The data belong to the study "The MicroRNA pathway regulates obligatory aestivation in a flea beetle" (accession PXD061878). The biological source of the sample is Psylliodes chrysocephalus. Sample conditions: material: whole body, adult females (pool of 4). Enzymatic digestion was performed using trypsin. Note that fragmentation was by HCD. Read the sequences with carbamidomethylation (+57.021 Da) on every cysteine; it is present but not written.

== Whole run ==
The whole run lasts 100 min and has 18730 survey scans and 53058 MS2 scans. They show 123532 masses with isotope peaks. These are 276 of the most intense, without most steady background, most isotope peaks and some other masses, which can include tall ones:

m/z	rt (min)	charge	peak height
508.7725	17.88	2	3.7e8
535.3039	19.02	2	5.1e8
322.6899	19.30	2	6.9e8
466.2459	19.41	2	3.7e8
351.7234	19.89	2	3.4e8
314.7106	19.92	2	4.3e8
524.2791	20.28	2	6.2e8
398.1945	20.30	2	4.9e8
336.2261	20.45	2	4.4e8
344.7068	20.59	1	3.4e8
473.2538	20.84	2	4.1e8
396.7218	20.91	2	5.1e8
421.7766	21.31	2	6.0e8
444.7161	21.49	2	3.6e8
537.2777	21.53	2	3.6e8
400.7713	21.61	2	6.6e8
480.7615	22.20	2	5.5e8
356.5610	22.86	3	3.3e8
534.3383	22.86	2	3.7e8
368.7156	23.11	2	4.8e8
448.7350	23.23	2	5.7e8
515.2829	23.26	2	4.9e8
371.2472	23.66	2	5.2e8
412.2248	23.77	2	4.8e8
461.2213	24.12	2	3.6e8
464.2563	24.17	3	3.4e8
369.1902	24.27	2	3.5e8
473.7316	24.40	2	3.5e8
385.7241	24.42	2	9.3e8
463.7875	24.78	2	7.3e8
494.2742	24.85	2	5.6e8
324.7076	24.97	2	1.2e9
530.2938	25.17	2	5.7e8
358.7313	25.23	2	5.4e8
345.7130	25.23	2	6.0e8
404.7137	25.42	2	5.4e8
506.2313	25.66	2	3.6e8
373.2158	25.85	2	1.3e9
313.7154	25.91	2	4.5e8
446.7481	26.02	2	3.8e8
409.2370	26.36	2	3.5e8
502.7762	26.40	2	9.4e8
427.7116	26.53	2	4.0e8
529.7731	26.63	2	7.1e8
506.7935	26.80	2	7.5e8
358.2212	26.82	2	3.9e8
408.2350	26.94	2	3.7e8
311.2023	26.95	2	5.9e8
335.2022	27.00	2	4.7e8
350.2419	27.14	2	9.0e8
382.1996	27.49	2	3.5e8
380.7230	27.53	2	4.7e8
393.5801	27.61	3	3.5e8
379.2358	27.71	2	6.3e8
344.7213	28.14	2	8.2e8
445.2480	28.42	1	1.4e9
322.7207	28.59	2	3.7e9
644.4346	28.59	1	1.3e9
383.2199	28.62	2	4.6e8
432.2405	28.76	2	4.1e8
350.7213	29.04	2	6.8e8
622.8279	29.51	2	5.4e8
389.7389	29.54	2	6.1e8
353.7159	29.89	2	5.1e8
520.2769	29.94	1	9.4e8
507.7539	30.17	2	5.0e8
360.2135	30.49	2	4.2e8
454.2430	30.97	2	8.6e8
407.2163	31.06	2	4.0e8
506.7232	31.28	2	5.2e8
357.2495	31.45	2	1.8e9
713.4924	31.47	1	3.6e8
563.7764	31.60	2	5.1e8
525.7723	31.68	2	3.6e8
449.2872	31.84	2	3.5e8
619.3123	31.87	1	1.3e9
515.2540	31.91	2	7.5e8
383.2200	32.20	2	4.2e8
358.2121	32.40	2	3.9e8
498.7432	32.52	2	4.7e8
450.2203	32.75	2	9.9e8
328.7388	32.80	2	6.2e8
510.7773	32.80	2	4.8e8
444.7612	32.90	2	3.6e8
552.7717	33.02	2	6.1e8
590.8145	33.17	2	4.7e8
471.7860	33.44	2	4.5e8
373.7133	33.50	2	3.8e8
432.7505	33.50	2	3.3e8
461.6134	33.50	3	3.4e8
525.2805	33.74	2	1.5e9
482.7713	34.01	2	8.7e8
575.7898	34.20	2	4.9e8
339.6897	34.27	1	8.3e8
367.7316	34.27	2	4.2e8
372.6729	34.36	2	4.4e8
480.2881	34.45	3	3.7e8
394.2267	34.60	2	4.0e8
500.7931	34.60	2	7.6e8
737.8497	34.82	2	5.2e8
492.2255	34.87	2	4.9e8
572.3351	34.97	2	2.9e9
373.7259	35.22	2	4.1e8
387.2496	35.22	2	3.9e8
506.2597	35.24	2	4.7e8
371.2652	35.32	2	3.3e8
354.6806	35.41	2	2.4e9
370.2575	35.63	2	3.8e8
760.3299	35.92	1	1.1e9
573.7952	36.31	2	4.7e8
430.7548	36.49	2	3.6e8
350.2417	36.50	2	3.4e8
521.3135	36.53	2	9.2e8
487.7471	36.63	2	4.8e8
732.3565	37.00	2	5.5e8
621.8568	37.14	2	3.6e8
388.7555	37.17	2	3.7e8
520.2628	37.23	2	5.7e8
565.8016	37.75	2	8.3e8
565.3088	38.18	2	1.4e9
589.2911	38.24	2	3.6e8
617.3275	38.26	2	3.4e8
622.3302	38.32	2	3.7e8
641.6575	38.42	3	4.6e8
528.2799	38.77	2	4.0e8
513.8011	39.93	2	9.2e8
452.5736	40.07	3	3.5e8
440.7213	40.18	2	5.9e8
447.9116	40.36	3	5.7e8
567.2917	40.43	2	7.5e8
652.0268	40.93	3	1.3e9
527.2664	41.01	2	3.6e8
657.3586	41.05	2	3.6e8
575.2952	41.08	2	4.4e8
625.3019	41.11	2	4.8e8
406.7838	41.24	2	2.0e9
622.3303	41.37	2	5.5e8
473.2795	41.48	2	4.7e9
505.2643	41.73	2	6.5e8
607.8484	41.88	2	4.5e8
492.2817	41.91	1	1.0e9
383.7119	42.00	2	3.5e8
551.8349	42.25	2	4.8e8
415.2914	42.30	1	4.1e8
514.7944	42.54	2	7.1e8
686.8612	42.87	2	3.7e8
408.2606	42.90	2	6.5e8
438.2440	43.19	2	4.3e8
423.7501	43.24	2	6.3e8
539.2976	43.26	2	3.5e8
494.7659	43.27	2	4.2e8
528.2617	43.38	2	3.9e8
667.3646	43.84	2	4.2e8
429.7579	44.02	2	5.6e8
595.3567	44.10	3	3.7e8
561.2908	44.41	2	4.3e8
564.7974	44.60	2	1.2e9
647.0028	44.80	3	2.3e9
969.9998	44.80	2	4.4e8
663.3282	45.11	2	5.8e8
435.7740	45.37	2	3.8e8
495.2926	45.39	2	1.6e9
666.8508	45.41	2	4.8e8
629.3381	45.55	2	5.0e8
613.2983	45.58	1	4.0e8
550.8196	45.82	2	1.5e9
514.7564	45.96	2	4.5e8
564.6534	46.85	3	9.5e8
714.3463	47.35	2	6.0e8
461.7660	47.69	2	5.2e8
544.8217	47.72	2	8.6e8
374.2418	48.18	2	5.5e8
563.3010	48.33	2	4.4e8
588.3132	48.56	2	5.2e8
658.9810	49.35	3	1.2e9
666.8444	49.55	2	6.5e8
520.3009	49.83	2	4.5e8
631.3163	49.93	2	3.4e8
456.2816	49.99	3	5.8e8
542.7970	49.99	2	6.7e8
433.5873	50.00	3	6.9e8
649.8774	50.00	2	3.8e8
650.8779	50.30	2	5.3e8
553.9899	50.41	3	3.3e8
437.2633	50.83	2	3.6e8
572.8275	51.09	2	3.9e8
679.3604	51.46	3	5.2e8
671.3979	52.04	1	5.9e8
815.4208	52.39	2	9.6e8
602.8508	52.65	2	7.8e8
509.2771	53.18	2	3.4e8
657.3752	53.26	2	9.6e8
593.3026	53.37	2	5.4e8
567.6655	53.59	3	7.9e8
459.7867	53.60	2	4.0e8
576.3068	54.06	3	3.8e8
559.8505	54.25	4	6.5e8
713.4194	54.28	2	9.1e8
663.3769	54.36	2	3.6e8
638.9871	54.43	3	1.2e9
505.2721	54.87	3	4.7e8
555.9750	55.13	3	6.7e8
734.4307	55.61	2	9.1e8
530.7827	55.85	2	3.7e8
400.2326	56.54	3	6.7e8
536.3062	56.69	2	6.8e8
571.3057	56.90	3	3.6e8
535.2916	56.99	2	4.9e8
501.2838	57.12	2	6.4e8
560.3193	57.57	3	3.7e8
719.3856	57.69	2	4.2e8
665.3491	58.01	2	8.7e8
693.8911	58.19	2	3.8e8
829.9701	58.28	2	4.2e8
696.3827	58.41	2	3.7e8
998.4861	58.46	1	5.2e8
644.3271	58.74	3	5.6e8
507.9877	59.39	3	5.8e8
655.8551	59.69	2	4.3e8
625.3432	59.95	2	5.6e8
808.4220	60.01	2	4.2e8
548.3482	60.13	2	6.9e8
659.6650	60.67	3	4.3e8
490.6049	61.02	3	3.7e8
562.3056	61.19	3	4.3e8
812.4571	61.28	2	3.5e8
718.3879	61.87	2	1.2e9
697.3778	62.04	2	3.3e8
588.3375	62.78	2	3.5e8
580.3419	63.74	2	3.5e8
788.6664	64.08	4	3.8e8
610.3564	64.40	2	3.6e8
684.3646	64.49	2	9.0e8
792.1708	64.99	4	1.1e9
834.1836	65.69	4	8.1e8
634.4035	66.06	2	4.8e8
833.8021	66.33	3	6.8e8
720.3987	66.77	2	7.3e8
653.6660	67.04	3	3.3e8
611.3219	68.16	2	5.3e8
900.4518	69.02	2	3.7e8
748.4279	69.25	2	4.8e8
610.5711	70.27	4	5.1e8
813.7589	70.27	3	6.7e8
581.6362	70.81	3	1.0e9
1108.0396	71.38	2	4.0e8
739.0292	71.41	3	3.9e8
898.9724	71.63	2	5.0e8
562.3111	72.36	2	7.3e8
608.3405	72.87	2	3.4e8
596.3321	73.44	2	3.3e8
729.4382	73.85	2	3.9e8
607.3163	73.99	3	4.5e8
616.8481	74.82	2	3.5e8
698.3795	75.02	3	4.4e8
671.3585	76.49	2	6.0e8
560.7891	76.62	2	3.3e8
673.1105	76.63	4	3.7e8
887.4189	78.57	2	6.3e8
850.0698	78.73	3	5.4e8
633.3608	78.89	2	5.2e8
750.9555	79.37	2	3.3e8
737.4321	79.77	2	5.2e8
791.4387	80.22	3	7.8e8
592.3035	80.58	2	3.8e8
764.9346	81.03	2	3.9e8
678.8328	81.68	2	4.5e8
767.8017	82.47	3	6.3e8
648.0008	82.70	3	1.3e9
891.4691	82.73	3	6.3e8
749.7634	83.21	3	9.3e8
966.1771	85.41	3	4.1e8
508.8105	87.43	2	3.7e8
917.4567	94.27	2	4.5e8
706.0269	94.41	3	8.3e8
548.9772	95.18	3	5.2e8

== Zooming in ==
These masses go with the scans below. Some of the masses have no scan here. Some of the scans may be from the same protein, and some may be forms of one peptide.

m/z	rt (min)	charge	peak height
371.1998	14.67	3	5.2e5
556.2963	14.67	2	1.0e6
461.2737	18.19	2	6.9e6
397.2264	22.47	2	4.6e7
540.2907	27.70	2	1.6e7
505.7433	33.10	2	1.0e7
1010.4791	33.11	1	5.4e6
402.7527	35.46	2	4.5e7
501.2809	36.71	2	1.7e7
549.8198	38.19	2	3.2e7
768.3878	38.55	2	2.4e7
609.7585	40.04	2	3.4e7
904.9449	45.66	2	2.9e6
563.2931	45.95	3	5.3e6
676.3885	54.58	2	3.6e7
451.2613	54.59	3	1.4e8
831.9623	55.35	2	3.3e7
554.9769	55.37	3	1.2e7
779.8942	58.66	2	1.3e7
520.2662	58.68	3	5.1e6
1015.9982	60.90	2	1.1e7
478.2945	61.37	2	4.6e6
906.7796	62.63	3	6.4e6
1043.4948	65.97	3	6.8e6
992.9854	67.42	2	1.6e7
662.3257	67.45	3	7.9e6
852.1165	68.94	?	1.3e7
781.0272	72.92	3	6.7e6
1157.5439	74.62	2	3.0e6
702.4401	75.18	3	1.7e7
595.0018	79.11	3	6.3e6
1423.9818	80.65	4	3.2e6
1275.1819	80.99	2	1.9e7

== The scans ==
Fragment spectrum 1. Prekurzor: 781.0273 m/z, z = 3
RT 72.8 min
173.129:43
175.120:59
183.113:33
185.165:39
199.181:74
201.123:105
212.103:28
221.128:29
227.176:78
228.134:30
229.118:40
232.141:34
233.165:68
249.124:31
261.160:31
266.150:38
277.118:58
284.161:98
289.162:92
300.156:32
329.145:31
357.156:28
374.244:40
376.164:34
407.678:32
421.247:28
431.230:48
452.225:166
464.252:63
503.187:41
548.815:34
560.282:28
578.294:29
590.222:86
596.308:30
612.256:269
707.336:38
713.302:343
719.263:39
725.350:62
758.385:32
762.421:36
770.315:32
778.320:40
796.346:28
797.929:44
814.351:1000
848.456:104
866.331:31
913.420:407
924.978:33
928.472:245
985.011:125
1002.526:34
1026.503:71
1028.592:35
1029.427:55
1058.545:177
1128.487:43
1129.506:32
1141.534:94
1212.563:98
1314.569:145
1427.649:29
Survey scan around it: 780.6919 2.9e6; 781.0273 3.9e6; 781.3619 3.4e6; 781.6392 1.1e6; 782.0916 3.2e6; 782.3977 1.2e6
Fragment ions: [(173.129, "a2"), (175.120, "y1"), (183.113, "b2-18"), (201.123, "b2"), (221.128, "internal TF-28"), (228.134, "internal GVA"), (229.118, "internal DL"), (232.141, "y2"), (249.124, "internal TF"), (277.118, "internal FE"), (284.161, "b3-18"), (289.162, "y3"), (300.156, "internal ADL"), (357.156, "y6^2"), (407.678, "y7^2"), (431.230, "b4-18"), (452.225, "y4"), (578.294, "b5-18"), (596.308, "b5"), (612.256, "y5"), (707.336, "b6-18"), (713.302, "y6"), (725.350, "b6"), (796.346, "y7-18"), (814.351, "y7"), (913.420, "y8"), (1026.503, "y9"), (1029.427, "b9"), (1141.534, "y10"), (1212.563, "y11"), (1314.569, "b12"), (1427.649, "b13")]
Best candidate: LSTFFESCGVADLVTTCYGGR at M+1 (0.99)
From: Glycerol-3-phosphate dehydrogenase [NAD(+)] (PSYICH_LOCUS12069, A0A9P0GG49)

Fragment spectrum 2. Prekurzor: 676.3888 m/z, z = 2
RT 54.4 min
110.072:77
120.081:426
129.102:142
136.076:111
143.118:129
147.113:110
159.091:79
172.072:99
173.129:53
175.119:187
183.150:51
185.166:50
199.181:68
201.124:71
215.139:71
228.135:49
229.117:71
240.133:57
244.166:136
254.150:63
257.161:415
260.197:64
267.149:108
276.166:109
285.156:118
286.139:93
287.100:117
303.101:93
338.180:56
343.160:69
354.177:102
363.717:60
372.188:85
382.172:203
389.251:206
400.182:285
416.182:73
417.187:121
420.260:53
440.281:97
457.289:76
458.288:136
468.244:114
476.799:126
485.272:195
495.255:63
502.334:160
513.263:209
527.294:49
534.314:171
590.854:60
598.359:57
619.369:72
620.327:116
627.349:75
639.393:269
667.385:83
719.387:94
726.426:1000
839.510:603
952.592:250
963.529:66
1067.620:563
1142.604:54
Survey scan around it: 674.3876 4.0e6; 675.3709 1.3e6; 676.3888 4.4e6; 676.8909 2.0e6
Fragment ions: [(110.072, "H immonium"), (172.072, "b3"), (173.129, "internal IS-28"), (175.119, "y1"), (201.124, "internal IS"), (215.139, "internal IT"), (228.135, "internal GGI"), (229.117, "internal ID"), (257.161, "a4"), (267.149, "b4-18"), (276.166, "y2"), (285.156, "b4"), (286.139, "internal GID"), (338.180, "internal ISH"), (343.160, "internal GGID"), (363.717, "y6^2"), (372.188, "a5"), (382.172, "b5-18"), (389.251, "y3"), (400.182, "b5"), (420.260, "y7^2"), (476.799, "y8^2"), (485.272, "a6"), (495.255, "b6-18"), (502.334, "y4"), (513.263, "b6"), (534.314, "y9^2"), (590.854, "y10^2"), (619.369, "y11^2"), (639.393, "y5"), (667.385, "parent-18^2"), (726.426, "y6"), (839.510, "y7"), (952.592, "y8"), (963.529, "b10"), (1067.620, "y9")]
Best candidate: GGGIDLISHIITR (0.99)
From: Glycerol-3-phosphate dehydrogenase [NAD(+)] (PSYICH_LOCUS12069, A0A9P0GG49)

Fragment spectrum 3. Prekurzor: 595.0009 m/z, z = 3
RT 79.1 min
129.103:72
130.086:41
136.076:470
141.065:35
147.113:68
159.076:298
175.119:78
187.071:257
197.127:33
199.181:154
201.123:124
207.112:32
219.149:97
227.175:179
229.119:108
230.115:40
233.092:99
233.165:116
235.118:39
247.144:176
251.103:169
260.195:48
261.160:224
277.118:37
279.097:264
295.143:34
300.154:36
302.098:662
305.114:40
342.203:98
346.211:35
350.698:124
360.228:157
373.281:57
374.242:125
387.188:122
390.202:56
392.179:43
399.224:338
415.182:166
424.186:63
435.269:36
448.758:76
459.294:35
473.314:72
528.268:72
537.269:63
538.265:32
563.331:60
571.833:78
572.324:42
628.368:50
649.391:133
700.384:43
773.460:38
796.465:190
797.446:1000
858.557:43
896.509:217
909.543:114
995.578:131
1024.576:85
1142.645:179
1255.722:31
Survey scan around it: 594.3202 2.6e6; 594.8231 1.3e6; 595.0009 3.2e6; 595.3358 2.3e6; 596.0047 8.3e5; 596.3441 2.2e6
Fragment ions: [(159.076, "a2"), (175.119, "y1"), (187.071, "b2"), (197.127, "internal VP"), (199.181, "internal IL-28"), (201.123, "internal DI-28"), (219.149, "internal FV-28"), (227.175, "internal IL"), (229.119, "internal DI"), (233.165, "internal IF-28"), (235.118, "internal PH"), (247.144, "internal FV"), (261.160, "internal IF"), (300.154, "internal ADI"), (302.098, "b3"), (342.203, "internal DIL"), (346.211, "internal FVV"), (350.698, "y5^2"), (360.228, "internal IFV"), (374.242, "internal LIF"), (387.188, "a4"), (399.224, "y6^2"), (415.182, "b4"), (435.269, "y3"), (448.758, "y7^2"), (459.294, "internal IFVV"), (473.314, "internal LIFV"), (528.268, "b5"), (563.331, "y4"), (571.833, "y9^2"), (628.368, "y10^2"), (700.384, "y5"), (797.446, "y6"), (896.509, "y7"), (995.578, "y8"), (1142.645, "y9"), (1255.722, "y10")]
Best candidate: DADILIFVVPHQFIR (0.99)
From: Glycerol-3-phosphate dehydrogenase [NAD(+)] (PSYICH_LOCUS12069, A0A9P0GG49)

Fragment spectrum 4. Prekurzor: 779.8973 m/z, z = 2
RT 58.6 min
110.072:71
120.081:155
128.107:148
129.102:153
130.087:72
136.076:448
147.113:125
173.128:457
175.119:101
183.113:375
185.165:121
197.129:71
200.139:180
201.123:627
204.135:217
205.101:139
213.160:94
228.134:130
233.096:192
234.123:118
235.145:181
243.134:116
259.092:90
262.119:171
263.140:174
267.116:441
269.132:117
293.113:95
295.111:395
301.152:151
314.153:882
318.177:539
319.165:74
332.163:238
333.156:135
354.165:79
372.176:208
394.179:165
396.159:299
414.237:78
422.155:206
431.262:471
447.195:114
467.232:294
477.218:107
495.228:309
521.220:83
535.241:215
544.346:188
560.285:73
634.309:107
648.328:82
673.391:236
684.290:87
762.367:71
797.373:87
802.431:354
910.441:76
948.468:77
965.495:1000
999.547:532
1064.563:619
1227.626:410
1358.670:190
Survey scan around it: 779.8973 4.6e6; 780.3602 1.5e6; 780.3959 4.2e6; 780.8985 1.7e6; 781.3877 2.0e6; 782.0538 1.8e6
Fragment ions: [(129.102, "y1-18"), (130.087, "y1-17"), (136.076, "Y immonium"), (147.113, "y1"), (173.128, "a2"), (183.113, "b2-18"), (200.139, "internal IN-28"), (201.123, "b2"), (204.135, "y2"), (205.101, "internal TM-28"), (228.134, "internal IN"), (233.096, "internal TM"), (235.145, "internal YV-28"), (243.134, "internal EI"), (259.092, "internal EE"), (263.140, "internal YV"), (267.116, "internal MY-28"), (293.113, "internal YE"), (295.111, "internal MY"), (301.152, "y3-17"), (314.153, "b3-18"), (318.177, "y3"), (332.163, "b3"), (354.165, "internal EEI-18"), (372.176, "internal EEI"), (394.179, "internal MYV"), (396.159, "internal TMY"), (414.237, "y4-17"), (422.155, "internal YEE"), (431.262, "y4"), (467.232, "a4"), (477.218, "b4-18"), (495.228, "b4"), (535.241, "internal YEEI"), (544.346, "y5"), (673.391, "y6"), (802.431, "y7"), (948.468, "y8-17"), (965.495, "y8"), (1064.563, "y9"), (1227.626, "y10"), (1358.670, "y11")]
Best candidate: VTMYVYEEIINGK (0.99)
From: Glycerol-3-phosphate dehydrogenase [NAD(+)] (PSYICH_LOCUS12069, A0A9P0GG49)

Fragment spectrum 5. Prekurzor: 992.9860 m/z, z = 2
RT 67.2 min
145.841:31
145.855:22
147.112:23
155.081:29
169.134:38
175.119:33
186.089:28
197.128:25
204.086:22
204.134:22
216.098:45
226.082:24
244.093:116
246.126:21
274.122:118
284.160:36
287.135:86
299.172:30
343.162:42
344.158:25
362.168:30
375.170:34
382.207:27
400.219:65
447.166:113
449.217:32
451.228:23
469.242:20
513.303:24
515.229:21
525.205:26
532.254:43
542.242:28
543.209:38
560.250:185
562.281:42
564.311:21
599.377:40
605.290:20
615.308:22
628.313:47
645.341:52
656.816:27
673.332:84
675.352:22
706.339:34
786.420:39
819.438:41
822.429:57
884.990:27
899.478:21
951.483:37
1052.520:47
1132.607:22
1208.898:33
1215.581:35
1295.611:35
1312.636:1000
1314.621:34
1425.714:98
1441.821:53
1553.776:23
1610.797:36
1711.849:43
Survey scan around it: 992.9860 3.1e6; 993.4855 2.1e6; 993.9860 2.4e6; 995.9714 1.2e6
Fragment ions: [(175.119, "y1"), (246.126, "a2"), (274.122, "b2"), (287.135, "internal TGQ"), (299.172, "internal GQI"), (344.158, "internal PYT-18"), (362.168, "internal PYT"), (375.170, "b3"), (400.219, "internal TGQI"), (447.166, "internal CTGQ"), (532.254, "a5"), (542.242, "b5-18"), (560.250, "b5"), (562.281, "y4"), (645.341, "a6"), (656.816, "y10^2"), (673.332, "b6"), (822.429, "y6"), (1052.520, "y8"), (1215.581, "y9"), (1295.611, "y10-17"), (1312.636, "y10"), (1425.714, "y11"), (1553.776, "y12"), (1610.797, "y13"), (1711.849, "y14")]
Best candidate: ICTGQIPYTEFINCIR (0.99)
From: Glycerol-3-phosphate dehydrogenase [NAD(+)] (PSYICH_LOCUS12069, A0A9P0GG49)

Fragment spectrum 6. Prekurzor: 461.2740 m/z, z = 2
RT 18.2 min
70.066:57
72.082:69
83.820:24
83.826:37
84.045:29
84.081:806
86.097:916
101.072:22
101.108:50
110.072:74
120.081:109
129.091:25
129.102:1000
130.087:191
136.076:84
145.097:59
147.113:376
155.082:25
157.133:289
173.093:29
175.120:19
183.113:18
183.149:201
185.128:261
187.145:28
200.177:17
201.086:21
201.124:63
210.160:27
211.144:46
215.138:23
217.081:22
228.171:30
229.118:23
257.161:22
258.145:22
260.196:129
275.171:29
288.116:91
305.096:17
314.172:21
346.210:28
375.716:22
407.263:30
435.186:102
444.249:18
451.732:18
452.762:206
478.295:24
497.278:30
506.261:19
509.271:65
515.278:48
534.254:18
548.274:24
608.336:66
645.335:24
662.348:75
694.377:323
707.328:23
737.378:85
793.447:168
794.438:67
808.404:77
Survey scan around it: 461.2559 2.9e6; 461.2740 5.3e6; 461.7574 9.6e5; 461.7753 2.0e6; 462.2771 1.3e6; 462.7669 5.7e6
Fragment ions: [(72.082, "V immonium"), (84.045, "E-18 immonium"), (84.081, "K-17 immonium"), (86.097, "L/I immonium"), (101.108, "a1"), (120.081, "F immonium"), (129.102, "y1-18"), (130.087, "y1-17"), (147.113, "y1"), (173.093, "internal EA-28"), (200.177, "a2"), (201.086, "internal EA"), (210.160, "b2-18"), (211.144, "b2-17"), (217.081, "internal SE"), (228.171, "b2"), (258.145, "b5^2"), (260.196, "y2"), (288.116, "internal SEA"), (407.263, "y3"), (435.186, "internal SEAF"), (444.249, "b4"), (452.762, "parent-17^2"), (478.295, "y4"), (497.278, "b5-18"), (515.278, "b5"), (645.335, "b6-17"), (662.348, "b6"), (694.377, "y6"), (793.447, "y7")]
Best candidate: KVSEAFIK (0.99)
From: Glycerol-3-phosphate dehydrogenase [NAD(+)] (PSYICH_LOCUS12069, A0A9P0GG49)
Another precursor seems to contribute: LAEVYAQK/2 at m/z 461.26, with b2 185.128, y2 275.171, b3 314.172, y3 346.210, y4 509.271, y5 608.336, y6 737.378

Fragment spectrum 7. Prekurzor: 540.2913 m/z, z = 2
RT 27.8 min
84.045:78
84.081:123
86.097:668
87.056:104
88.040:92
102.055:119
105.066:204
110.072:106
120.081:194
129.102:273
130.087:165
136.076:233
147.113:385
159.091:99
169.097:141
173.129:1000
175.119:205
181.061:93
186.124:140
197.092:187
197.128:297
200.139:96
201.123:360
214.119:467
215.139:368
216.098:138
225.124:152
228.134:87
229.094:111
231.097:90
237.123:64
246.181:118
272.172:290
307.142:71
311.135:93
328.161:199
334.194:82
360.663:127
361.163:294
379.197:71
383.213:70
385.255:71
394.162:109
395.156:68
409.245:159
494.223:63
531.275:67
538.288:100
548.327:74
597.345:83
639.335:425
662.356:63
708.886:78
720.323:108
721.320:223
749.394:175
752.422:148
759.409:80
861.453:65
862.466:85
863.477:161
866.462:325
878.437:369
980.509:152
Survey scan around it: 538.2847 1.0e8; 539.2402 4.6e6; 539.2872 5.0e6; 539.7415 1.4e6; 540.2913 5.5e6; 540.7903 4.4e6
Fragment ions: [(84.045, "E-18 immonium"), (84.081, "K-17 immonium"), (86.097, "L/I immonium"), (87.056, "N immonium"), (102.055, "E immonium"), (129.102, "y1-18"), (130.087, "y1-17"), (136.076, "Y immonium"), (147.113, "y1"), (186.124, "a2"), (197.092, "b2-17"), (214.119, "b2"), (246.181, "y2"), (311.135, "b3-17"), (328.161, "b3"), (394.162, "internal TEY"), (409.245, "y3"), (538.288, "y4"), (639.335, "y5"), (752.422, "y6"), (866.462, "y7"), (980.509, "y8")]
Best candidate: VNNLTEYVK (0.99)
From: Protein CutA homolog (PSYICH_LOCUS12993, A0A9P0D8D5)

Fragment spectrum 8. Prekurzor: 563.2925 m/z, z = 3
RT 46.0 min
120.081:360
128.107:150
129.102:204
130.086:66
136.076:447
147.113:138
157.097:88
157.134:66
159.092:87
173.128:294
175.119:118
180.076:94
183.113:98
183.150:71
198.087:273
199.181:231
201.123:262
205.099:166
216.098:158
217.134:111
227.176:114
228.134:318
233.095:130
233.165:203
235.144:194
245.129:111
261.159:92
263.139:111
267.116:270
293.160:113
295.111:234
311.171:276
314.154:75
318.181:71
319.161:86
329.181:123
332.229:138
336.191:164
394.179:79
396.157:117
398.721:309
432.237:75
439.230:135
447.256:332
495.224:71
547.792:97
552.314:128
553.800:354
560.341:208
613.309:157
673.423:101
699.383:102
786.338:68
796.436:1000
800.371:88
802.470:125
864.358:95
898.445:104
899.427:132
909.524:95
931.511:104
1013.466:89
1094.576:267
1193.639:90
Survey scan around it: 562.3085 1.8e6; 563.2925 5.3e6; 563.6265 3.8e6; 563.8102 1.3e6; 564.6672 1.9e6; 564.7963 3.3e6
Compared with scan 4, the neutral mass is about 129.08 Da heavier. Recurring here: scan 4's b2, b4 and y1. Shifted by that mass: scan 4's y3 to 447.256 (y4 here), y4 to 560.341 (y5 here), y5 to 673.423 (y6 here), y6 to 802.470 (y7 here), y7 to 931.511 (y8 here).
Fragment ions: [(129.102, "y1-18"), (130.086, "y1-17"), (136.076, "Y immonium"), (147.113, "y1"), (173.128, "a2"), (183.113, "b2-18"), (201.123, "b2"), (314.154, "b3-18"), (332.229, "y3"), (394.179, "internal MYV"), (396.157, "internal TMY"), (447.256, "y4"), (495.224, "b4"), (547.792, "y9^2"), (560.341, "y5"), (673.423, "y6"), (802.470, "y7"), (931.511, "y8"), (1094.576, "y9"), (1193.639, "y10")]
Best candidate: VTMYVYEEIIN(+0.98)GKK (0.99)
From: Glycerol-3-phosphate dehydrogenase [NAD(+)] (PSYICH_LOCUS12069, A0A9P0GG49)

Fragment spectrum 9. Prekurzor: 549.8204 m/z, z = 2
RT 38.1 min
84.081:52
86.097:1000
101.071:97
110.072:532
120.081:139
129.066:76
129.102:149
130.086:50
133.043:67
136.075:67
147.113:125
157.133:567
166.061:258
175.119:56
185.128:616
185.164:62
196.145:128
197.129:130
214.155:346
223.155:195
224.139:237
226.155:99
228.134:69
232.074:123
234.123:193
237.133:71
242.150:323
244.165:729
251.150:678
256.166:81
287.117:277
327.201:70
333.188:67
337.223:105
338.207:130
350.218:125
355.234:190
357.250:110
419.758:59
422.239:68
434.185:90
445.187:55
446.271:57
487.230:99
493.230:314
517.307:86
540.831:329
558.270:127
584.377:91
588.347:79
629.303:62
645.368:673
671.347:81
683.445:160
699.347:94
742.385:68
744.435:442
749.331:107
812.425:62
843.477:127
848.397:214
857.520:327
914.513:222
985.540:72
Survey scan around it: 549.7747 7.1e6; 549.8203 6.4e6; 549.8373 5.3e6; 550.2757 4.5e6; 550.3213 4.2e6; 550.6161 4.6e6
Fragment ions: [(84.081, "K-17 immonium"), (86.097, "L/I immonium"), (129.102, "y1-18"), (130.086, "y1-17"), (133.043, "C(cam) immonium"), (147.113, "y1"), (157.133, "a2"), (185.128, "b2"), (226.155, "y2-18"), (244.165, "y2"), (256.166, "b3"), (327.201, "internal VNI"), (357.250, "y3"), (422.239, "y7^2"), (445.187, "internal ACVN"), (487.230, "internal CVNI"), (584.377, "y5"), (629.303, "b6"), (683.445, "y6"), (742.385, "b7"), (843.477, "y7"), (914.513, "y8")]
Best candidate: LAACVNIIPK (0.99)
From: Protein CutA homolog (PSYICH_LOCUS12993, A0A9P0D8D5)

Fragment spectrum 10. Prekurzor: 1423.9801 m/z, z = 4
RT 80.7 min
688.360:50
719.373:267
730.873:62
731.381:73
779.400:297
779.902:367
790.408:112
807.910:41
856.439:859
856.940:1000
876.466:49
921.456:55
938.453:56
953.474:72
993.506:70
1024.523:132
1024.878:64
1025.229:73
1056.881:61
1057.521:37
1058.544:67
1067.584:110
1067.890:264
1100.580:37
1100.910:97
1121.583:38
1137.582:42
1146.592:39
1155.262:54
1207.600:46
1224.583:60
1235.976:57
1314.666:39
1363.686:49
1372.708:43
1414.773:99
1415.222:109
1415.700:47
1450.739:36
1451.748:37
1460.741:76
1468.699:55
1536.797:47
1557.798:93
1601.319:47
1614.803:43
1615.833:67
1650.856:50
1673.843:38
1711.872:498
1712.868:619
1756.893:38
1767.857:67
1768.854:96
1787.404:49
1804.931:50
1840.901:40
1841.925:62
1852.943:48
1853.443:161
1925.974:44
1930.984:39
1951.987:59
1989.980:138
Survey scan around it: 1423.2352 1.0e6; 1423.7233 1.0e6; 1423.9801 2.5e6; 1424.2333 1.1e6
Fragment ions: nothing assigned
Best candidate: unknown

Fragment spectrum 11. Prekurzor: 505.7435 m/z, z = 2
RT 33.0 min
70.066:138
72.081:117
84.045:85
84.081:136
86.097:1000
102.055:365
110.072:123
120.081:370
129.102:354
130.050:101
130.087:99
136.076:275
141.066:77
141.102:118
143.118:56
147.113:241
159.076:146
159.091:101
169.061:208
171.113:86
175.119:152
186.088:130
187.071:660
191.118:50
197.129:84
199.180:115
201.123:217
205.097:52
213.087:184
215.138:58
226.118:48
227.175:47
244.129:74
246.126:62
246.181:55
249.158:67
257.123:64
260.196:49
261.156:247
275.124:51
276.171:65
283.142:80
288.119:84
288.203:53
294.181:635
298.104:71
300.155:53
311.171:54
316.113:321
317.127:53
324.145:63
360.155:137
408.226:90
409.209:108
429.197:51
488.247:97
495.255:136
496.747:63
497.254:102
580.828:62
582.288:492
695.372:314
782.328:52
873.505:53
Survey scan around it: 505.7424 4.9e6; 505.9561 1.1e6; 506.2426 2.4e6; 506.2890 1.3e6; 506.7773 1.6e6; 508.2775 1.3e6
Fragment ions: [(84.045, "E-18 immonium"), (84.081, "K-17 immonium"), (86.097, "L/I immonium"), (102.055, "a1"), (120.081, "F immonium"), (129.102, "y1-18"), (130.050, "b1"), (130.087, "y1-17"), (147.113, "y1"), (159.076, "a2"), (169.061, "b2-18"), (187.071, "b2"), (201.123, "internal IS"), (244.129, "y2-17"), (261.156, "y2"), (288.119, "a3"), (298.104, "b3-18"), (300.155, "internal GEI"), (316.113, "b3"), (408.226, "y3"), (429.197, "b4"), (495.255, "y4"), (582.288, "y5"), (695.372, "y6")]
Best candidate: (+42.01)-SGEISSFNK (0.99)
From: Protein CutA homolog (PSYICH_LOCUS12993, A0A9P0D8D5)

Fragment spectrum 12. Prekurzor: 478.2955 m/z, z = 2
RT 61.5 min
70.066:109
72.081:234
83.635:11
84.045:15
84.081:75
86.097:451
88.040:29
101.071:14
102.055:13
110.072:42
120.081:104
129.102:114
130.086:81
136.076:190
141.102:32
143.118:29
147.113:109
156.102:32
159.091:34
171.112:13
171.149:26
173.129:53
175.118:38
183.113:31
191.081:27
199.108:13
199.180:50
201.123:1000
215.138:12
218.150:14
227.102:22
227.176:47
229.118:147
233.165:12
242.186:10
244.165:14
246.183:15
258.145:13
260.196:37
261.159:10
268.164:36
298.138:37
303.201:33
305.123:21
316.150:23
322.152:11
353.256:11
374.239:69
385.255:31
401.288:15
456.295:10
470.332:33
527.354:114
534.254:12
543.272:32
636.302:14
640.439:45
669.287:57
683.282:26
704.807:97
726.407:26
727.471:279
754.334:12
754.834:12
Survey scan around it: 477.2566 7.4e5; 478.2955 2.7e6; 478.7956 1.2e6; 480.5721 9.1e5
Fragment ions: [(70.066, "P immonium"), (84.081, "K-17 immonium"), (86.097, "L/I immonium"), (88.040, "a1"), (129.102, "y1-18"), (130.086, "y1-17"), (143.118, "internal LG-28"), (147.113, "y1"), (171.112, "internal LG"), (199.180, "internal LL-28"), (201.123, "a2"), (227.176, "internal LL"), (229.118, "b2"), (242.186, "y2-18"), (258.145, "internal SLG"), (260.196, "y2"), (268.164, "internal LGP"), (298.138, "b3-18"), (316.150, "b3"), (470.332, "y4"), (527.354, "y5"), (640.439, "y6"), (727.471, "y7")]
Best candidate: DISLGPLLK (0.99)
From: Glycerol-3-phosphate dehydrogenase [NAD(+)] (PSYICH_LOCUS12069, A0A9P0GG49)

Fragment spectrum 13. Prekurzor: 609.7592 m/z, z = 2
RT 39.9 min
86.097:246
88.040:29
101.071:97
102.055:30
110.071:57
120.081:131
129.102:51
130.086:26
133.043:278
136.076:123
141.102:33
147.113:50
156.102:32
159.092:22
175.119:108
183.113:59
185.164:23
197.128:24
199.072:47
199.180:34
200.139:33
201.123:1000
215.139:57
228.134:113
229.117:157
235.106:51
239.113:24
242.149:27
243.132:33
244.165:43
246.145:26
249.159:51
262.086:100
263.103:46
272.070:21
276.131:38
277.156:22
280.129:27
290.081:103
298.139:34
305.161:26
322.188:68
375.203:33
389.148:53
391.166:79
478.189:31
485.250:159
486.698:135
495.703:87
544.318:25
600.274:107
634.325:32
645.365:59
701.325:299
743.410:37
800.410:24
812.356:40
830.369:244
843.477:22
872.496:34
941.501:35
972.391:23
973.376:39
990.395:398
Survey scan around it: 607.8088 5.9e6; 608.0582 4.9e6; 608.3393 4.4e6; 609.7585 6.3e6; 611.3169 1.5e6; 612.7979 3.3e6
Fragment ions: [(86.097, "L/I immonium"), (88.040, "a1"), (102.055, "E immonium"), (120.081, "F immonium"), (133.043, "C(cam) immonium"), (136.076, "Y immonium"), (175.119, "y1"), (201.123, "a2"), (229.117, "b2"), (262.086, "internal CE-28"), (272.070, "internal CE-18"), (290.081, "internal CE"), (305.161, "y2-17"), (322.188, "y2"), (389.148, "b3"), (485.250, "y3"), (486.698, "y7-18^2"), (495.703, "y7^2"), (600.274, "y4"), (701.325, "y5"), (812.356, "y6-18"), (830.369, "y6"), (972.391, "y7-18"), (973.376, "y7-17"), (990.395, "y7")]
Best candidate: DICETDYFR (0.99)
From: Glycerol-3-phosphate dehydrogenase [NAD(+)] (PSYICH_LOCUS12069, A0A9P0GG49)

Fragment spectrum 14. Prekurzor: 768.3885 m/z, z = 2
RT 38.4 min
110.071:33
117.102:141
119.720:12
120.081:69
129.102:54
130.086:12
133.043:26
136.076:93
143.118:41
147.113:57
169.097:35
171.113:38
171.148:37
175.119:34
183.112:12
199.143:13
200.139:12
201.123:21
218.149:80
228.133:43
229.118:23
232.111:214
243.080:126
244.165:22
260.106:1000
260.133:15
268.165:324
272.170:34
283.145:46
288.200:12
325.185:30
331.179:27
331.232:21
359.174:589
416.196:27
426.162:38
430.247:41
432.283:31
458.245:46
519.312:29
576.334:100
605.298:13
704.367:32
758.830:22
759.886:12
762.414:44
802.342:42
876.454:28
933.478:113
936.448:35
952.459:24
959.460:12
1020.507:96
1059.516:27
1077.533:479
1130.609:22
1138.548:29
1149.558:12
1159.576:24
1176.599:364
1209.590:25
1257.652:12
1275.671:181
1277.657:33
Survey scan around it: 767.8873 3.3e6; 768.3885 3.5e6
Fragment ions: [(129.102, "y1-18"), (130.086, "y1-17"), (133.043, "C(cam) immonium"), (147.113, "y1"), (171.148, "internal VV-28"), (199.143, "internal VV"), (200.139, "y2-18"), (201.123, "y2-17"), (218.149, "y2"), (232.111, "a2"), (260.106, "b2"), (331.179, "a3"), (331.232, "y3"), (359.174, "b3"), (416.196, "internal CVVG"), (430.247, "a4"), (432.283, "y4"), (458.245, "b4"), (519.312, "y5"), (576.334, "y6"), (762.414, "y7"), (876.454, "y8"), (933.478, "y9"), (1020.507, "y10"), (1059.516, "y11-18"), (1077.533, "y11"), (1159.576, "y12-17"), (1176.599, "y12"), (1257.652, "y13-18"), (1275.671, "y13")]
Best candidate: VCVVGSGNWGSTIAK at M+1 (0.99)
From: Glycerol-3-phosphate dehydrogenase [NAD(+)] (PSYICH_LOCUS12069, A0A9P0GG49)

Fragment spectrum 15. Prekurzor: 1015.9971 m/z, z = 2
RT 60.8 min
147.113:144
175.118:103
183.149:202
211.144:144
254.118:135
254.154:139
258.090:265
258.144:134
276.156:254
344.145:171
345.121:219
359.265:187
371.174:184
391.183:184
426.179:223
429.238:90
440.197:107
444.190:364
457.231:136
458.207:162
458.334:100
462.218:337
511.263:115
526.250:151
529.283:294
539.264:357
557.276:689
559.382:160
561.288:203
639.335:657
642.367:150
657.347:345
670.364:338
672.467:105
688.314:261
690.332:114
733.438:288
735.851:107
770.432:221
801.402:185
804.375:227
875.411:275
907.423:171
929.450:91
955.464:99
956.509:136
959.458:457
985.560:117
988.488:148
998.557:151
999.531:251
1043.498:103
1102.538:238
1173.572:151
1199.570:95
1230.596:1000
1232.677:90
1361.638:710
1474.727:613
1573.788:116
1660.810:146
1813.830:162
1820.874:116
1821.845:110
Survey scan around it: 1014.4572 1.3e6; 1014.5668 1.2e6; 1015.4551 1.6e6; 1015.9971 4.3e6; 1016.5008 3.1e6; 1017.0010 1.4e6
Fragment ions: [(147.113, "y1"), (183.149, "a2"), (211.144, "b2"), (258.090, "internal PC"), (258.144, "y2-18"), (276.156, "y2"), (345.121, "internal PCS"), (371.174, "b3"), (391.183, "y3"), (440.197, "b4-18"), (444.190, "internal PCSV"), (458.207, "b4"), (462.218, "y4"), (529.283, "a5"), (539.264, "b5-18"), (557.276, "b5"), (561.288, "y5"), (642.367, "a6"), (670.364, "b6"), (688.314, "internal PCSVLM"), (690.332, "y6"), (801.402, "b7"), (804.375, "y7"), (875.411, "y8"), (929.450, "b9"), (959.458, "y18^2"), (988.488, "y9"), (1043.498, "b10"), (1102.538, "y10"), (1173.572, "y11"), (1230.596, "y12"), (1361.638, "y13"), (1474.727, "y14"), (1573.788, "y15"), (1660.810, "y16"), (1820.874, "y17")]
Best candidate: IPCSVLMGANLANEVADEK (0.99)
From: Glycerol-3-phosphate dehydrogenase [NAD(+)] (PSYICH_LOCUS12069, A0A9P0GG49)

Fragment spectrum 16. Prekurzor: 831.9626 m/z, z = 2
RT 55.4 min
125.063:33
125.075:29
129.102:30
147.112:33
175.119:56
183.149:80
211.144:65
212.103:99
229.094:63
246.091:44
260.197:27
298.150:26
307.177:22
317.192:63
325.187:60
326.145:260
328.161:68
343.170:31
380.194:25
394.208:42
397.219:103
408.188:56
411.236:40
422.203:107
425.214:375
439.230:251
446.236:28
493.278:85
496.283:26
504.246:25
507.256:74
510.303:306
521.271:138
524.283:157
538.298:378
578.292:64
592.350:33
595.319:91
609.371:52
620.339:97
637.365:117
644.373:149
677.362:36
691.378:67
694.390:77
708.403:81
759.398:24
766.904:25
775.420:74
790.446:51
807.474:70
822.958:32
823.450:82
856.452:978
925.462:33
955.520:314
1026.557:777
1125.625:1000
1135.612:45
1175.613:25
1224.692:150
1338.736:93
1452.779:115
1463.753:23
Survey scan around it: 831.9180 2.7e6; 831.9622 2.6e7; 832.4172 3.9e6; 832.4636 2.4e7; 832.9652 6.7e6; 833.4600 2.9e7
Fragment ions: [(175.119, "y1"), (183.149, "a2"), (211.144, "b2"), (212.103, "internal PN"), (229.094, "internal NN"), (307.177, "b3-18"), (317.192, "y3"), (325.187, "b3"), (326.145, "internal PNN"), (328.161, "internal NNV"), (411.236, "a4"), (422.203, "b4-17"), (425.214, "internal PNNV"), (439.230, "b4"), (446.236, "y4"), (510.303, "a5"), (521.271, "b5-17"), (524.283, "internal PNNVV"), (538.298, "b5"), (595.319, "internal PNNVVA"), (609.371, "a6"), (620.339, "b6-17"), (637.365, "b6"), (644.373, "y6"), (691.378, "b7-17"), (708.403, "b7"), (759.398, "y7"), (766.904, "y15-17^2"), (775.420, "y15^2"), (790.446, "b8-17"), (807.474, "b8"), (822.958, "parent-18^2"), (823.450, "parent-17^2"), (856.452, "y8"), (955.520, "y9"), (1026.557, "y10"), (1125.625, "y11"), (1224.692, "y12"), (1338.736, "y13"), (1452.779, "y14")]
Best candidate: LPNNVVAVPDVVEAAR (0.99)
From: Glycerol-3-phosphate dehydrogenase [NAD(+)] (PSYICH_LOCUS12069, A0A9P0GG49)

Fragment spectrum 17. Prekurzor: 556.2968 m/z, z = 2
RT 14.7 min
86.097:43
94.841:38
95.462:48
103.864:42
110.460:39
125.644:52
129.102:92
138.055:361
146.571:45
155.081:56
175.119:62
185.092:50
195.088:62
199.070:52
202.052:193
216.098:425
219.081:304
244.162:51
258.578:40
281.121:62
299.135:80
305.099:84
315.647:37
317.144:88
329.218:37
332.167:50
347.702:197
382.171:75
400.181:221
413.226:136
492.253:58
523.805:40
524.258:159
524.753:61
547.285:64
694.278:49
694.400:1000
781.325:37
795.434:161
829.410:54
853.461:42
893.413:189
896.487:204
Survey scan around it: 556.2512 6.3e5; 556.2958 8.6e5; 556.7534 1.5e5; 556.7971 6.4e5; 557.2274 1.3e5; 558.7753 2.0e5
Fragment ions: [(86.097, "L/I immonium"), (175.119, "y1"), (199.070, "b2-17"), (216.098, "b2"), (299.135, "b3-18"), (317.144, "b3"), (347.702, "y6^2"), (400.181, "b4-18"), (413.226, "y3"), (547.285, "parent-18^2"), (694.400, "y6"), (795.434, "y7"), (896.487, "y8")]
Best candidate: TNTTPAITHR (0.85)
From: Proteasomal ubiquitin receptor ADRM1 homolog (PSYICH_LOCUS11110, A0A9P0D3W4)

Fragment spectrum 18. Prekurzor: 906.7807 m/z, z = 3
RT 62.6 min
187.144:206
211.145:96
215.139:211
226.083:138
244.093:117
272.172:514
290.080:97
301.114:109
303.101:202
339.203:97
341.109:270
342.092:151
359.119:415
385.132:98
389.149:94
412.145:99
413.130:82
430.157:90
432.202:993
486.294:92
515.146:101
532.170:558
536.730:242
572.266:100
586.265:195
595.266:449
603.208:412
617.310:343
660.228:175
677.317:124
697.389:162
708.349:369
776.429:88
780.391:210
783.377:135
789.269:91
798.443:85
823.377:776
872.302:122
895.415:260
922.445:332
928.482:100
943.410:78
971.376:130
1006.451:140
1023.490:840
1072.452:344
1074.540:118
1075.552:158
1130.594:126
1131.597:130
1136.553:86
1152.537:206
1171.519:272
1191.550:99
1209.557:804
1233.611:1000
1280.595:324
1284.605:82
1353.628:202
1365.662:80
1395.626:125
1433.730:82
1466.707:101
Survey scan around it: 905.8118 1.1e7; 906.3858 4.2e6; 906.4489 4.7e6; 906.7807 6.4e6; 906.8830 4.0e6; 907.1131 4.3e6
Fragment ions: [(301.114, "internal QN(+0.98)G"), (339.203, "internal PIQ"), (389.149, "internal VCE"), (536.730, "b9^2"), (586.265, "b10^2"), (617.310, "y11^2"), (677.317, "b12-18^2"), (780.391, "y7"), (783.377, "b7"), (895.415, "y8"), (943.410, "b8"), (1006.451, "y9-17"), (1072.452, "b9"), (1136.553, "y10"), (1171.519, "b10"), (1233.611, "y11"), (1284.605, "b11"), (1353.628, "b12-18"), (1433.730, "y13"), (1466.707, "b13-18")]
Best candidate: ANHPYTVCEVISLPIQN(+0.98)GNDAYLK at M+1 (0.75)
From: Protein CutA homolog (PSYICH_LOCUS12993, A0A9P0D8D5), if the peptide is right

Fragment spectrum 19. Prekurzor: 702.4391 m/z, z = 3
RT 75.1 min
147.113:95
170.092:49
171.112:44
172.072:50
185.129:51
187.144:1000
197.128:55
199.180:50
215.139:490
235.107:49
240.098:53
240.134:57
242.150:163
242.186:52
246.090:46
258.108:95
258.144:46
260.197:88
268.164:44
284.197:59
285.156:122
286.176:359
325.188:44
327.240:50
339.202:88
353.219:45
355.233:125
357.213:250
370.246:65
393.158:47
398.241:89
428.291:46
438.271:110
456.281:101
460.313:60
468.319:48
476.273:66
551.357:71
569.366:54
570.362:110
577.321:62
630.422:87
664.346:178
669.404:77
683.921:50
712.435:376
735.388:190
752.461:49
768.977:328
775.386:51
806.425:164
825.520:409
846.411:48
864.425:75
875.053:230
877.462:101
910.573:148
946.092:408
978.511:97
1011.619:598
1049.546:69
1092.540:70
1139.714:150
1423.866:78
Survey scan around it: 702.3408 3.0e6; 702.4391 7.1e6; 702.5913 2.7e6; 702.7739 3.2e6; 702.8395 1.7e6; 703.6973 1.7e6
Fragment ions: [(147.113, "y1"), (171.112, "internal AV"), (172.072, "internal GN"), (185.129, "internal LA"), (187.144, "y3^2"), (197.128, "b2-18"), (215.139, "b2"), (242.150, "internal AAV"), (242.186, "y2-18"), (260.197, "y2"), (268.164, "b3-18"), (284.197, "internal AVL"), (285.156, "internal LGN"), (286.176, "b3"), (339.202, "b4-18"), (355.233, "internal LAAV"), (357.213, "b4"), (398.241, "internal LLGN"), (438.271, "b5-18"), (456.281, "b5"), (460.313, "y4"), (551.357, "b6-18"), (569.366, "b6"), (570.362, "y11^2"), (630.422, "y6"), (683.921, "y13^2"), (712.435, "y14^2"), (768.977, "y15^2"), (825.520, "y16^2"), (875.053, "y17^2"), (910.573, "y18^2"), (946.092, "y19^2"), (1011.619, "y10"), (1139.714, "y11"), (1423.866, "y14")]
Best candidate: TLAAVLLGNIKPNAVGLSLIK (0.99)
From: Glycerol-3-phosphate dehydrogenase [NAD(+)] (PSYICH_LOCUS12069, A0A9P0GG49)
Another precursor seems to contribute: EKLCYVALDFEQEMATAAASTSLEK/4 at m/z 702.09, with b2 258.144, y4 476.273, y5 577.321, y6 664.346, y7 735.388, y8 806.425, b7 864.425, y9 877.462, y10 978.511, y11 1049.546, b9 1092.540

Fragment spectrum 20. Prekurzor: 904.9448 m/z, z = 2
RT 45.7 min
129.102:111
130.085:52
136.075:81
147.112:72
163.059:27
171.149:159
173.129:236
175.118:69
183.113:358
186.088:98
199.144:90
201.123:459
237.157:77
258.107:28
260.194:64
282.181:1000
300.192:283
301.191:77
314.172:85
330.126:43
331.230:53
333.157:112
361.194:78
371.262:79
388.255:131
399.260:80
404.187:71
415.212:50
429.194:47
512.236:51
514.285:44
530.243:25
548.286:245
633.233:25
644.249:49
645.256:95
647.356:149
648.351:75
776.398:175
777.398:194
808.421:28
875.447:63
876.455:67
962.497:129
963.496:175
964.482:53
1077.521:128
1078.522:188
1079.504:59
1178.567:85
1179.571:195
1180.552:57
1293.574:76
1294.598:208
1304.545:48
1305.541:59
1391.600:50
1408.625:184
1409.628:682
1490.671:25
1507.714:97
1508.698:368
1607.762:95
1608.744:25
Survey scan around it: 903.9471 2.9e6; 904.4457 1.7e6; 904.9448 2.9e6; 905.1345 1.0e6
Fragment ions: [(129.102, "y1-18"), (130.085, "y1-17"), (147.112, "y1"), (171.149, "internal VV-28"), (173.129, "a2"), (183.113, "b2-18"), (199.144, "internal VV"), (201.123, "b2"), (260.194, "y2"), (282.181, "b3-18"), (300.192, "b3"), (314.172, "internal VVD"), (331.230, "y3"), (371.262, "a4"), (388.255, "y4"), (399.260, "b4"), (429.194, "internal VVDD"), (514.285, "b5"), (548.286, "y5"), (647.356, "y6"), (776.398, "y7"), (777.398, "y7 iso1"), (962.497, "y9"), (963.496, "y9 iso1"), (1077.521, "y10"), (1078.522, "y10 iso1"), (1178.567, "y11"), (1179.571, "y11 iso1"), (1293.574, "y12"), (1391.600, "y13-17"), (1408.625, "y13"), (1409.628, "y13 iso1"), (1490.671, "y14-17"), (1507.714, "y14")]
Best candidate: VTVVDDTDSVEVCGALK at M+2 (0.99)
From: Glycerol-3-phosphate dehydrogenase [NAD(+)] (PSYICH_LOCUS12069, A0A9P0GG49)

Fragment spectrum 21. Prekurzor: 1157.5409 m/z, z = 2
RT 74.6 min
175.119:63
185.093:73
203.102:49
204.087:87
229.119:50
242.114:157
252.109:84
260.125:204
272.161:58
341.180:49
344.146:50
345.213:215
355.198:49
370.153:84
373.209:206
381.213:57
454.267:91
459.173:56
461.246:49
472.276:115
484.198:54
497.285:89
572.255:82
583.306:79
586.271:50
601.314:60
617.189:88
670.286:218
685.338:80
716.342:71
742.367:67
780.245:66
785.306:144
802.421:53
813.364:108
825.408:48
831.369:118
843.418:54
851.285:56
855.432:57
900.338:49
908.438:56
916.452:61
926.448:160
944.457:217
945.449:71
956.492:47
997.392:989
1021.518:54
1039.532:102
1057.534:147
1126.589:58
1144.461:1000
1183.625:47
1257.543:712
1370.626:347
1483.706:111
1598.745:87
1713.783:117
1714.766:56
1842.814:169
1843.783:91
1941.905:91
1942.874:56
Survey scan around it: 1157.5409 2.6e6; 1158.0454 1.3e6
Fragment ions: [(185.093, "b2-18"), (203.102, "b2"), (229.119, "internal VE"), (242.114, "b3-18"), (260.125, "b3"), (272.161, "internal TGI"), (344.146, "internal VED"), (345.213, "a4"), (355.198, "b4-18"), (373.209, "b4"), (381.213, "y3"), (454.267, "b5-18"), (459.173, "internal VEDD"), (472.276, "b5"), (583.306, "b6-18"), (601.314, "b6"), (617.189, "internal PDDCE"), (670.286, "y5"), (716.342, "b7"), (742.367, "y12^2"), (780.245, "internal PDDCEY"), (785.306, "y6"), (813.364, "b8-18"), (831.369, "b8"), (900.338, "y7"), (926.448, "b9-18"), (944.457, "b9"), (997.392, "y8"), (1039.532, "b10-18"), (1057.534, "b10"), (1144.461, "y9"), (1257.543, "y10"), (1370.626, "y11"), (1483.706, "y12"), (1598.745, "y13"), (1713.783, "y14"), (1842.814, "y15"), (1941.905, "y16")]
Best candidate: TTGIVEDDLIIFPDDCEYAK (0.99)
From: Proteasomal ubiquitin receptor ADRM1 homolog (PSYICH_LOCUS11110, A0A9P0D3W4)

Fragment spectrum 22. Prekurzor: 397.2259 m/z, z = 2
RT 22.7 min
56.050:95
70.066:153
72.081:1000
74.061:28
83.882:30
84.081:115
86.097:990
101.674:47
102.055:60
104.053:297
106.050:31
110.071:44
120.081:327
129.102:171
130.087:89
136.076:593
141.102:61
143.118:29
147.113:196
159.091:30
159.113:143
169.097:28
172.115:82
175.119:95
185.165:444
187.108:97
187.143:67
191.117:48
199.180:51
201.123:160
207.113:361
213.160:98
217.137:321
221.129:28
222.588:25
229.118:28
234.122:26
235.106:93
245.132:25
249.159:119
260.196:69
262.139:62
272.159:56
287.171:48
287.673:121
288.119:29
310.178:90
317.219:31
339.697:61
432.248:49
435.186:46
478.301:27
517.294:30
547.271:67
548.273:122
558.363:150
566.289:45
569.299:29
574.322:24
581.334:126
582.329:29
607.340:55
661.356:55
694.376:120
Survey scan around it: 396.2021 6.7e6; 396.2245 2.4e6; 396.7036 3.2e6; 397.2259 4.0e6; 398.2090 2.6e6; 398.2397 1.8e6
Compared with scan 6, this peptide measures about 128.10 Da lighter. The peaks in common include scan 6's y1, y2, y4 and y6.
Fragment ions: [(72.081, "V immonium"), (84.081, "K-17 immonium"), (86.097, "L/I immonium"), (102.055, "E immonium"), (120.081, "F immonium"), (129.102, "y1-18"), (130.087, "y1-17"), (147.113, "y1"), (159.113, "a2"), (169.097, "b2-18"), (187.108, "b2"), (260.196, "y2"), (288.119, "internal SEA"), (435.186, "internal SEAF"), (478.301, "y4"), (607.340, "y5"), (694.376, "y6")]
Best candidate: VSEAFIK (0.80)
From: Glycerol-3-phosphate dehydrogenase [NAD(+)] (PSYICH_LOCUS12069, A0A9P0GG49), if the peptide is right

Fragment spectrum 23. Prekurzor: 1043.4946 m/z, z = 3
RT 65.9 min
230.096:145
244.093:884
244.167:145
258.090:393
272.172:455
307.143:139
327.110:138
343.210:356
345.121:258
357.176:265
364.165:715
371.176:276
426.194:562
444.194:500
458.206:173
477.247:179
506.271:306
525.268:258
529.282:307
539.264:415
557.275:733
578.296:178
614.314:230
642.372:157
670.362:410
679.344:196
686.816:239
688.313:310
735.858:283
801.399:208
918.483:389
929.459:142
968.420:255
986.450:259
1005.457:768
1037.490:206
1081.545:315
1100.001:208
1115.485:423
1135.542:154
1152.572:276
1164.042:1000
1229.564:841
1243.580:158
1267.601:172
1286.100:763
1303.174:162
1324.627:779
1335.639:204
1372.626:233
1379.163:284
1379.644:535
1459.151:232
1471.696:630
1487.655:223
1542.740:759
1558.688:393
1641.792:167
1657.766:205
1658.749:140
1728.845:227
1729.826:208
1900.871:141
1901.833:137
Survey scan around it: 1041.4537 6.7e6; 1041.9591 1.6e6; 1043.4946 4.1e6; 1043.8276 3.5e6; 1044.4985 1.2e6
Fragment ions: [(230.096, "internal PC-28"), (244.093, "internal NE"), (258.090, "internal PC"), (307.143, "y2"), (327.110, "internal PCS-18"), (345.121, "internal PCS"), (364.165, "y3"), (371.176, "b3"), (444.194, "internal PCSV"), (458.206, "b4"), (477.247, "y4"), (529.282, "a5"), (539.264, "b5-18"), (557.275, "b5"), (578.296, "y5"), (670.362, "b6"), (679.344, "y6"), (686.816, "y11^2"), (688.313, "internal PCSVLM"), (801.399, "b7"), (929.459, "b9"), (968.420, "y8"), (986.450, "y17^2"), (1005.457, "y27^3"), (1037.490, "parent-17^3"), (1100.001, "y19^2"), (1115.485, "y9"), (1135.542, "y20^2"), (1164.042, "y21^2"), (1229.564, "y22^2"), (1243.580, "y10"), (1286.100, "y23^2"), (1324.627, "b13-17"), (1335.639, "y24^2"), (1372.626, "y11"), (1379.163, "y25^2"), (1459.151, "y26^2"), (1487.655, "y12"), (1558.688, "y13"), (1657.766, "y14"), (1900.871, "y16")]
Best candidate: IPCSVLMGANLANEVADEKFCETTIGCK at M+1 (0.99)
From: Glycerol-3-phosphate dehydrogenase [NAD(+)] (PSYICH_LOCUS12069, A0A9P0GG49)

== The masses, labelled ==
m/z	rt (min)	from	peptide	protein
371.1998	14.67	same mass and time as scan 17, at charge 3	TNTTPAITHR	Proteasomal ubiquitin receptor ADRM1 homolog (A0A9P0D3W4)
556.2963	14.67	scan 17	TNTTPAITHR	Proteasomal ubiquitin receptor ADRM1 homolog (A0A9P0D3W4)
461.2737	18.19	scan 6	KVSEAFIK	Glycerol-3-phosphate dehydrogenase [NAD(+)] (A0A9P0GG49)
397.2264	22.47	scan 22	VSEAFIK (uncertain)	Glycerol-3-phosphate dehydrogenase [NAD(+)] (A0A9P0GG49), if the peptide is right
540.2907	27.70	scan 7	VNNLTEYVK	Protein CutA homolog (A0A9P0D8D5)
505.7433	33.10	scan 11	(+42.01)-SGEISSFNK	Protein CutA homolog (A0A9P0D8D5)
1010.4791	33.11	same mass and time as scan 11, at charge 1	(+42.01)-SGEISSFNK	Protein CutA homolog (A0A9P0D8D5)
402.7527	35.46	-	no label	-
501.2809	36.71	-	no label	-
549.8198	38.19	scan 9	LAACVNIIPK	Protein CutA homolog (A0A9P0D8D5)
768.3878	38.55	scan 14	VCVVGSGNWGSTIAK at M+1	Glycerol-3-phosphate dehydrogenase [NAD(+)] (A0A9P0GG49)
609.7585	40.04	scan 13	DICETDYFR	Glycerol-3-phosphate dehydrogenase [NAD(+)] (A0A9P0GG49)
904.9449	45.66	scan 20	VTVVDDTDSVEVCGALK at M+2	Glycerol-3-phosphate dehydrogenase [NAD(+)] (A0A9P0GG49)
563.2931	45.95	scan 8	VTMYVYEEIIN(+0.98)GKK	Glycerol-3-phosphate dehydrogenase [NAD(+)] (A0A9P0GG49)
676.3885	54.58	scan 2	GGGIDLISHIITR	Glycerol-3-phosphate dehydrogenase [NAD(+)] (A0A9P0GG49)
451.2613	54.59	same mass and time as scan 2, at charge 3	GGGIDLISHIITR	Glycerol-3-phosphate dehydrogenase [NAD(+)] (A0A9P0GG49)
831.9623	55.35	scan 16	LPNNVVAVPDVVEAAR	Glycerol-3-phosphate dehydrogenase [NAD(+)] (A0A9P0GG49)
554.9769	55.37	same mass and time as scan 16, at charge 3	LPNNVVAVPDVVEAAR	Glycerol-3-phosphate dehydrogenase [NAD(+)] (A0A9P0GG49)
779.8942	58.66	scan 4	VTMYVYEEIINGK	Glycerol-3-phosphate dehydrogenase [NAD(+)] (A0A9P0GG49)
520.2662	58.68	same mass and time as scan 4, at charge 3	VTMYVYEEIINGK	Glycerol-3-phosphate dehydrogenase [NAD(+)] (A0A9P0GG49)
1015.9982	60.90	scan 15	IPCSVLMGANLANEVADEK	Glycerol-3-phosphate dehydrogenase [NAD(+)] (A0A9P0GG49)
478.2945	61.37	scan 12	DISLGPLLK	Glycerol-3-phosphate dehydrogenase [NAD(+)] (A0A9P0GG49)
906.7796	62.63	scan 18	ANHPYTVCEVISLPIQN(+0.98)GNDAYLK at M+1 (uncertain)	Protein CutA homolog (A0A9P0D8D5), if the peptide is right
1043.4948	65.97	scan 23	IPCSVLMGANLANEVADEKFCETTIGCK at M+1	Glycerol-3-phosphate dehydrogenase [NAD(+)] (A0A9P0GG49)
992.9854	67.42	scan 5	ICTGQIPYTEFINCIR	Glycerol-3-phosphate dehydrogenase [NAD(+)] (A0A9P0GG49)
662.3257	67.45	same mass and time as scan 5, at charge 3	ICTGQIPYTEFINCIR	Glycerol-3-phosphate dehydrogenase [NAD(+)] (A0A9P0GG49)
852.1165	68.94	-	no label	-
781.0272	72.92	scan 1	LSTFFESCGVADLVTTCYGGR at M+1	Glycerol-3-phosphate dehydrogenase [NAD(+)] (A0A9P0GG49)
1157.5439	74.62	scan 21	TTGIVEDDLIIFPDDCEYAK	Proteasomal ubiquitin receptor ADRM1 homolog (A0A9P0D3W4)
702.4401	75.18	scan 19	TLAAVLLGNIKPNAVGLSLIK	Glycerol-3-phosphate dehydrogenase [NAD(+)] (A0A9P0GG49)
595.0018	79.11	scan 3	DADILIFVVPHQFIR	Glycerol-3-phosphate dehydrogenase [NAD(+)] (A0A9P0GG49)
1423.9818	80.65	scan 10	no label	-
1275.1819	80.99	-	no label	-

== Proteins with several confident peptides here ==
- Scans 1, 2, 3, 4, 5, 6, 8, 12, 13, 14, 15, 16, 19, 20 and 23: 15 peptides of Glycerol-3-phosphate dehydrogenase [NAD(+)] (PSYICH_LOCUS12069, A0A9P0GG49). These scans cover residues 76-90, 106-119, 139-190, 197-209, 213-275, 319-339, 342-349 and 398-413 of its 438 residues. Scan 22 may belong here too.
- Scans 7, 9 and 11: 3 peptides of Protein CutA homolog (PSYICH_LOCUS12993, A0A9P0D8D5). These scans cover residues 29-37, 71-80 and 108-116 of its 149 residues. Scan 18 may belong here too.
- Scans 17 and 21: 2 peptides of Proteasomal ubiquitin receptor ADRM1 homolog (PSYICH_LOCUS11110, A0A9P0D3W4). These scans cover residues 66-85 and 189-198 of its 417 residues.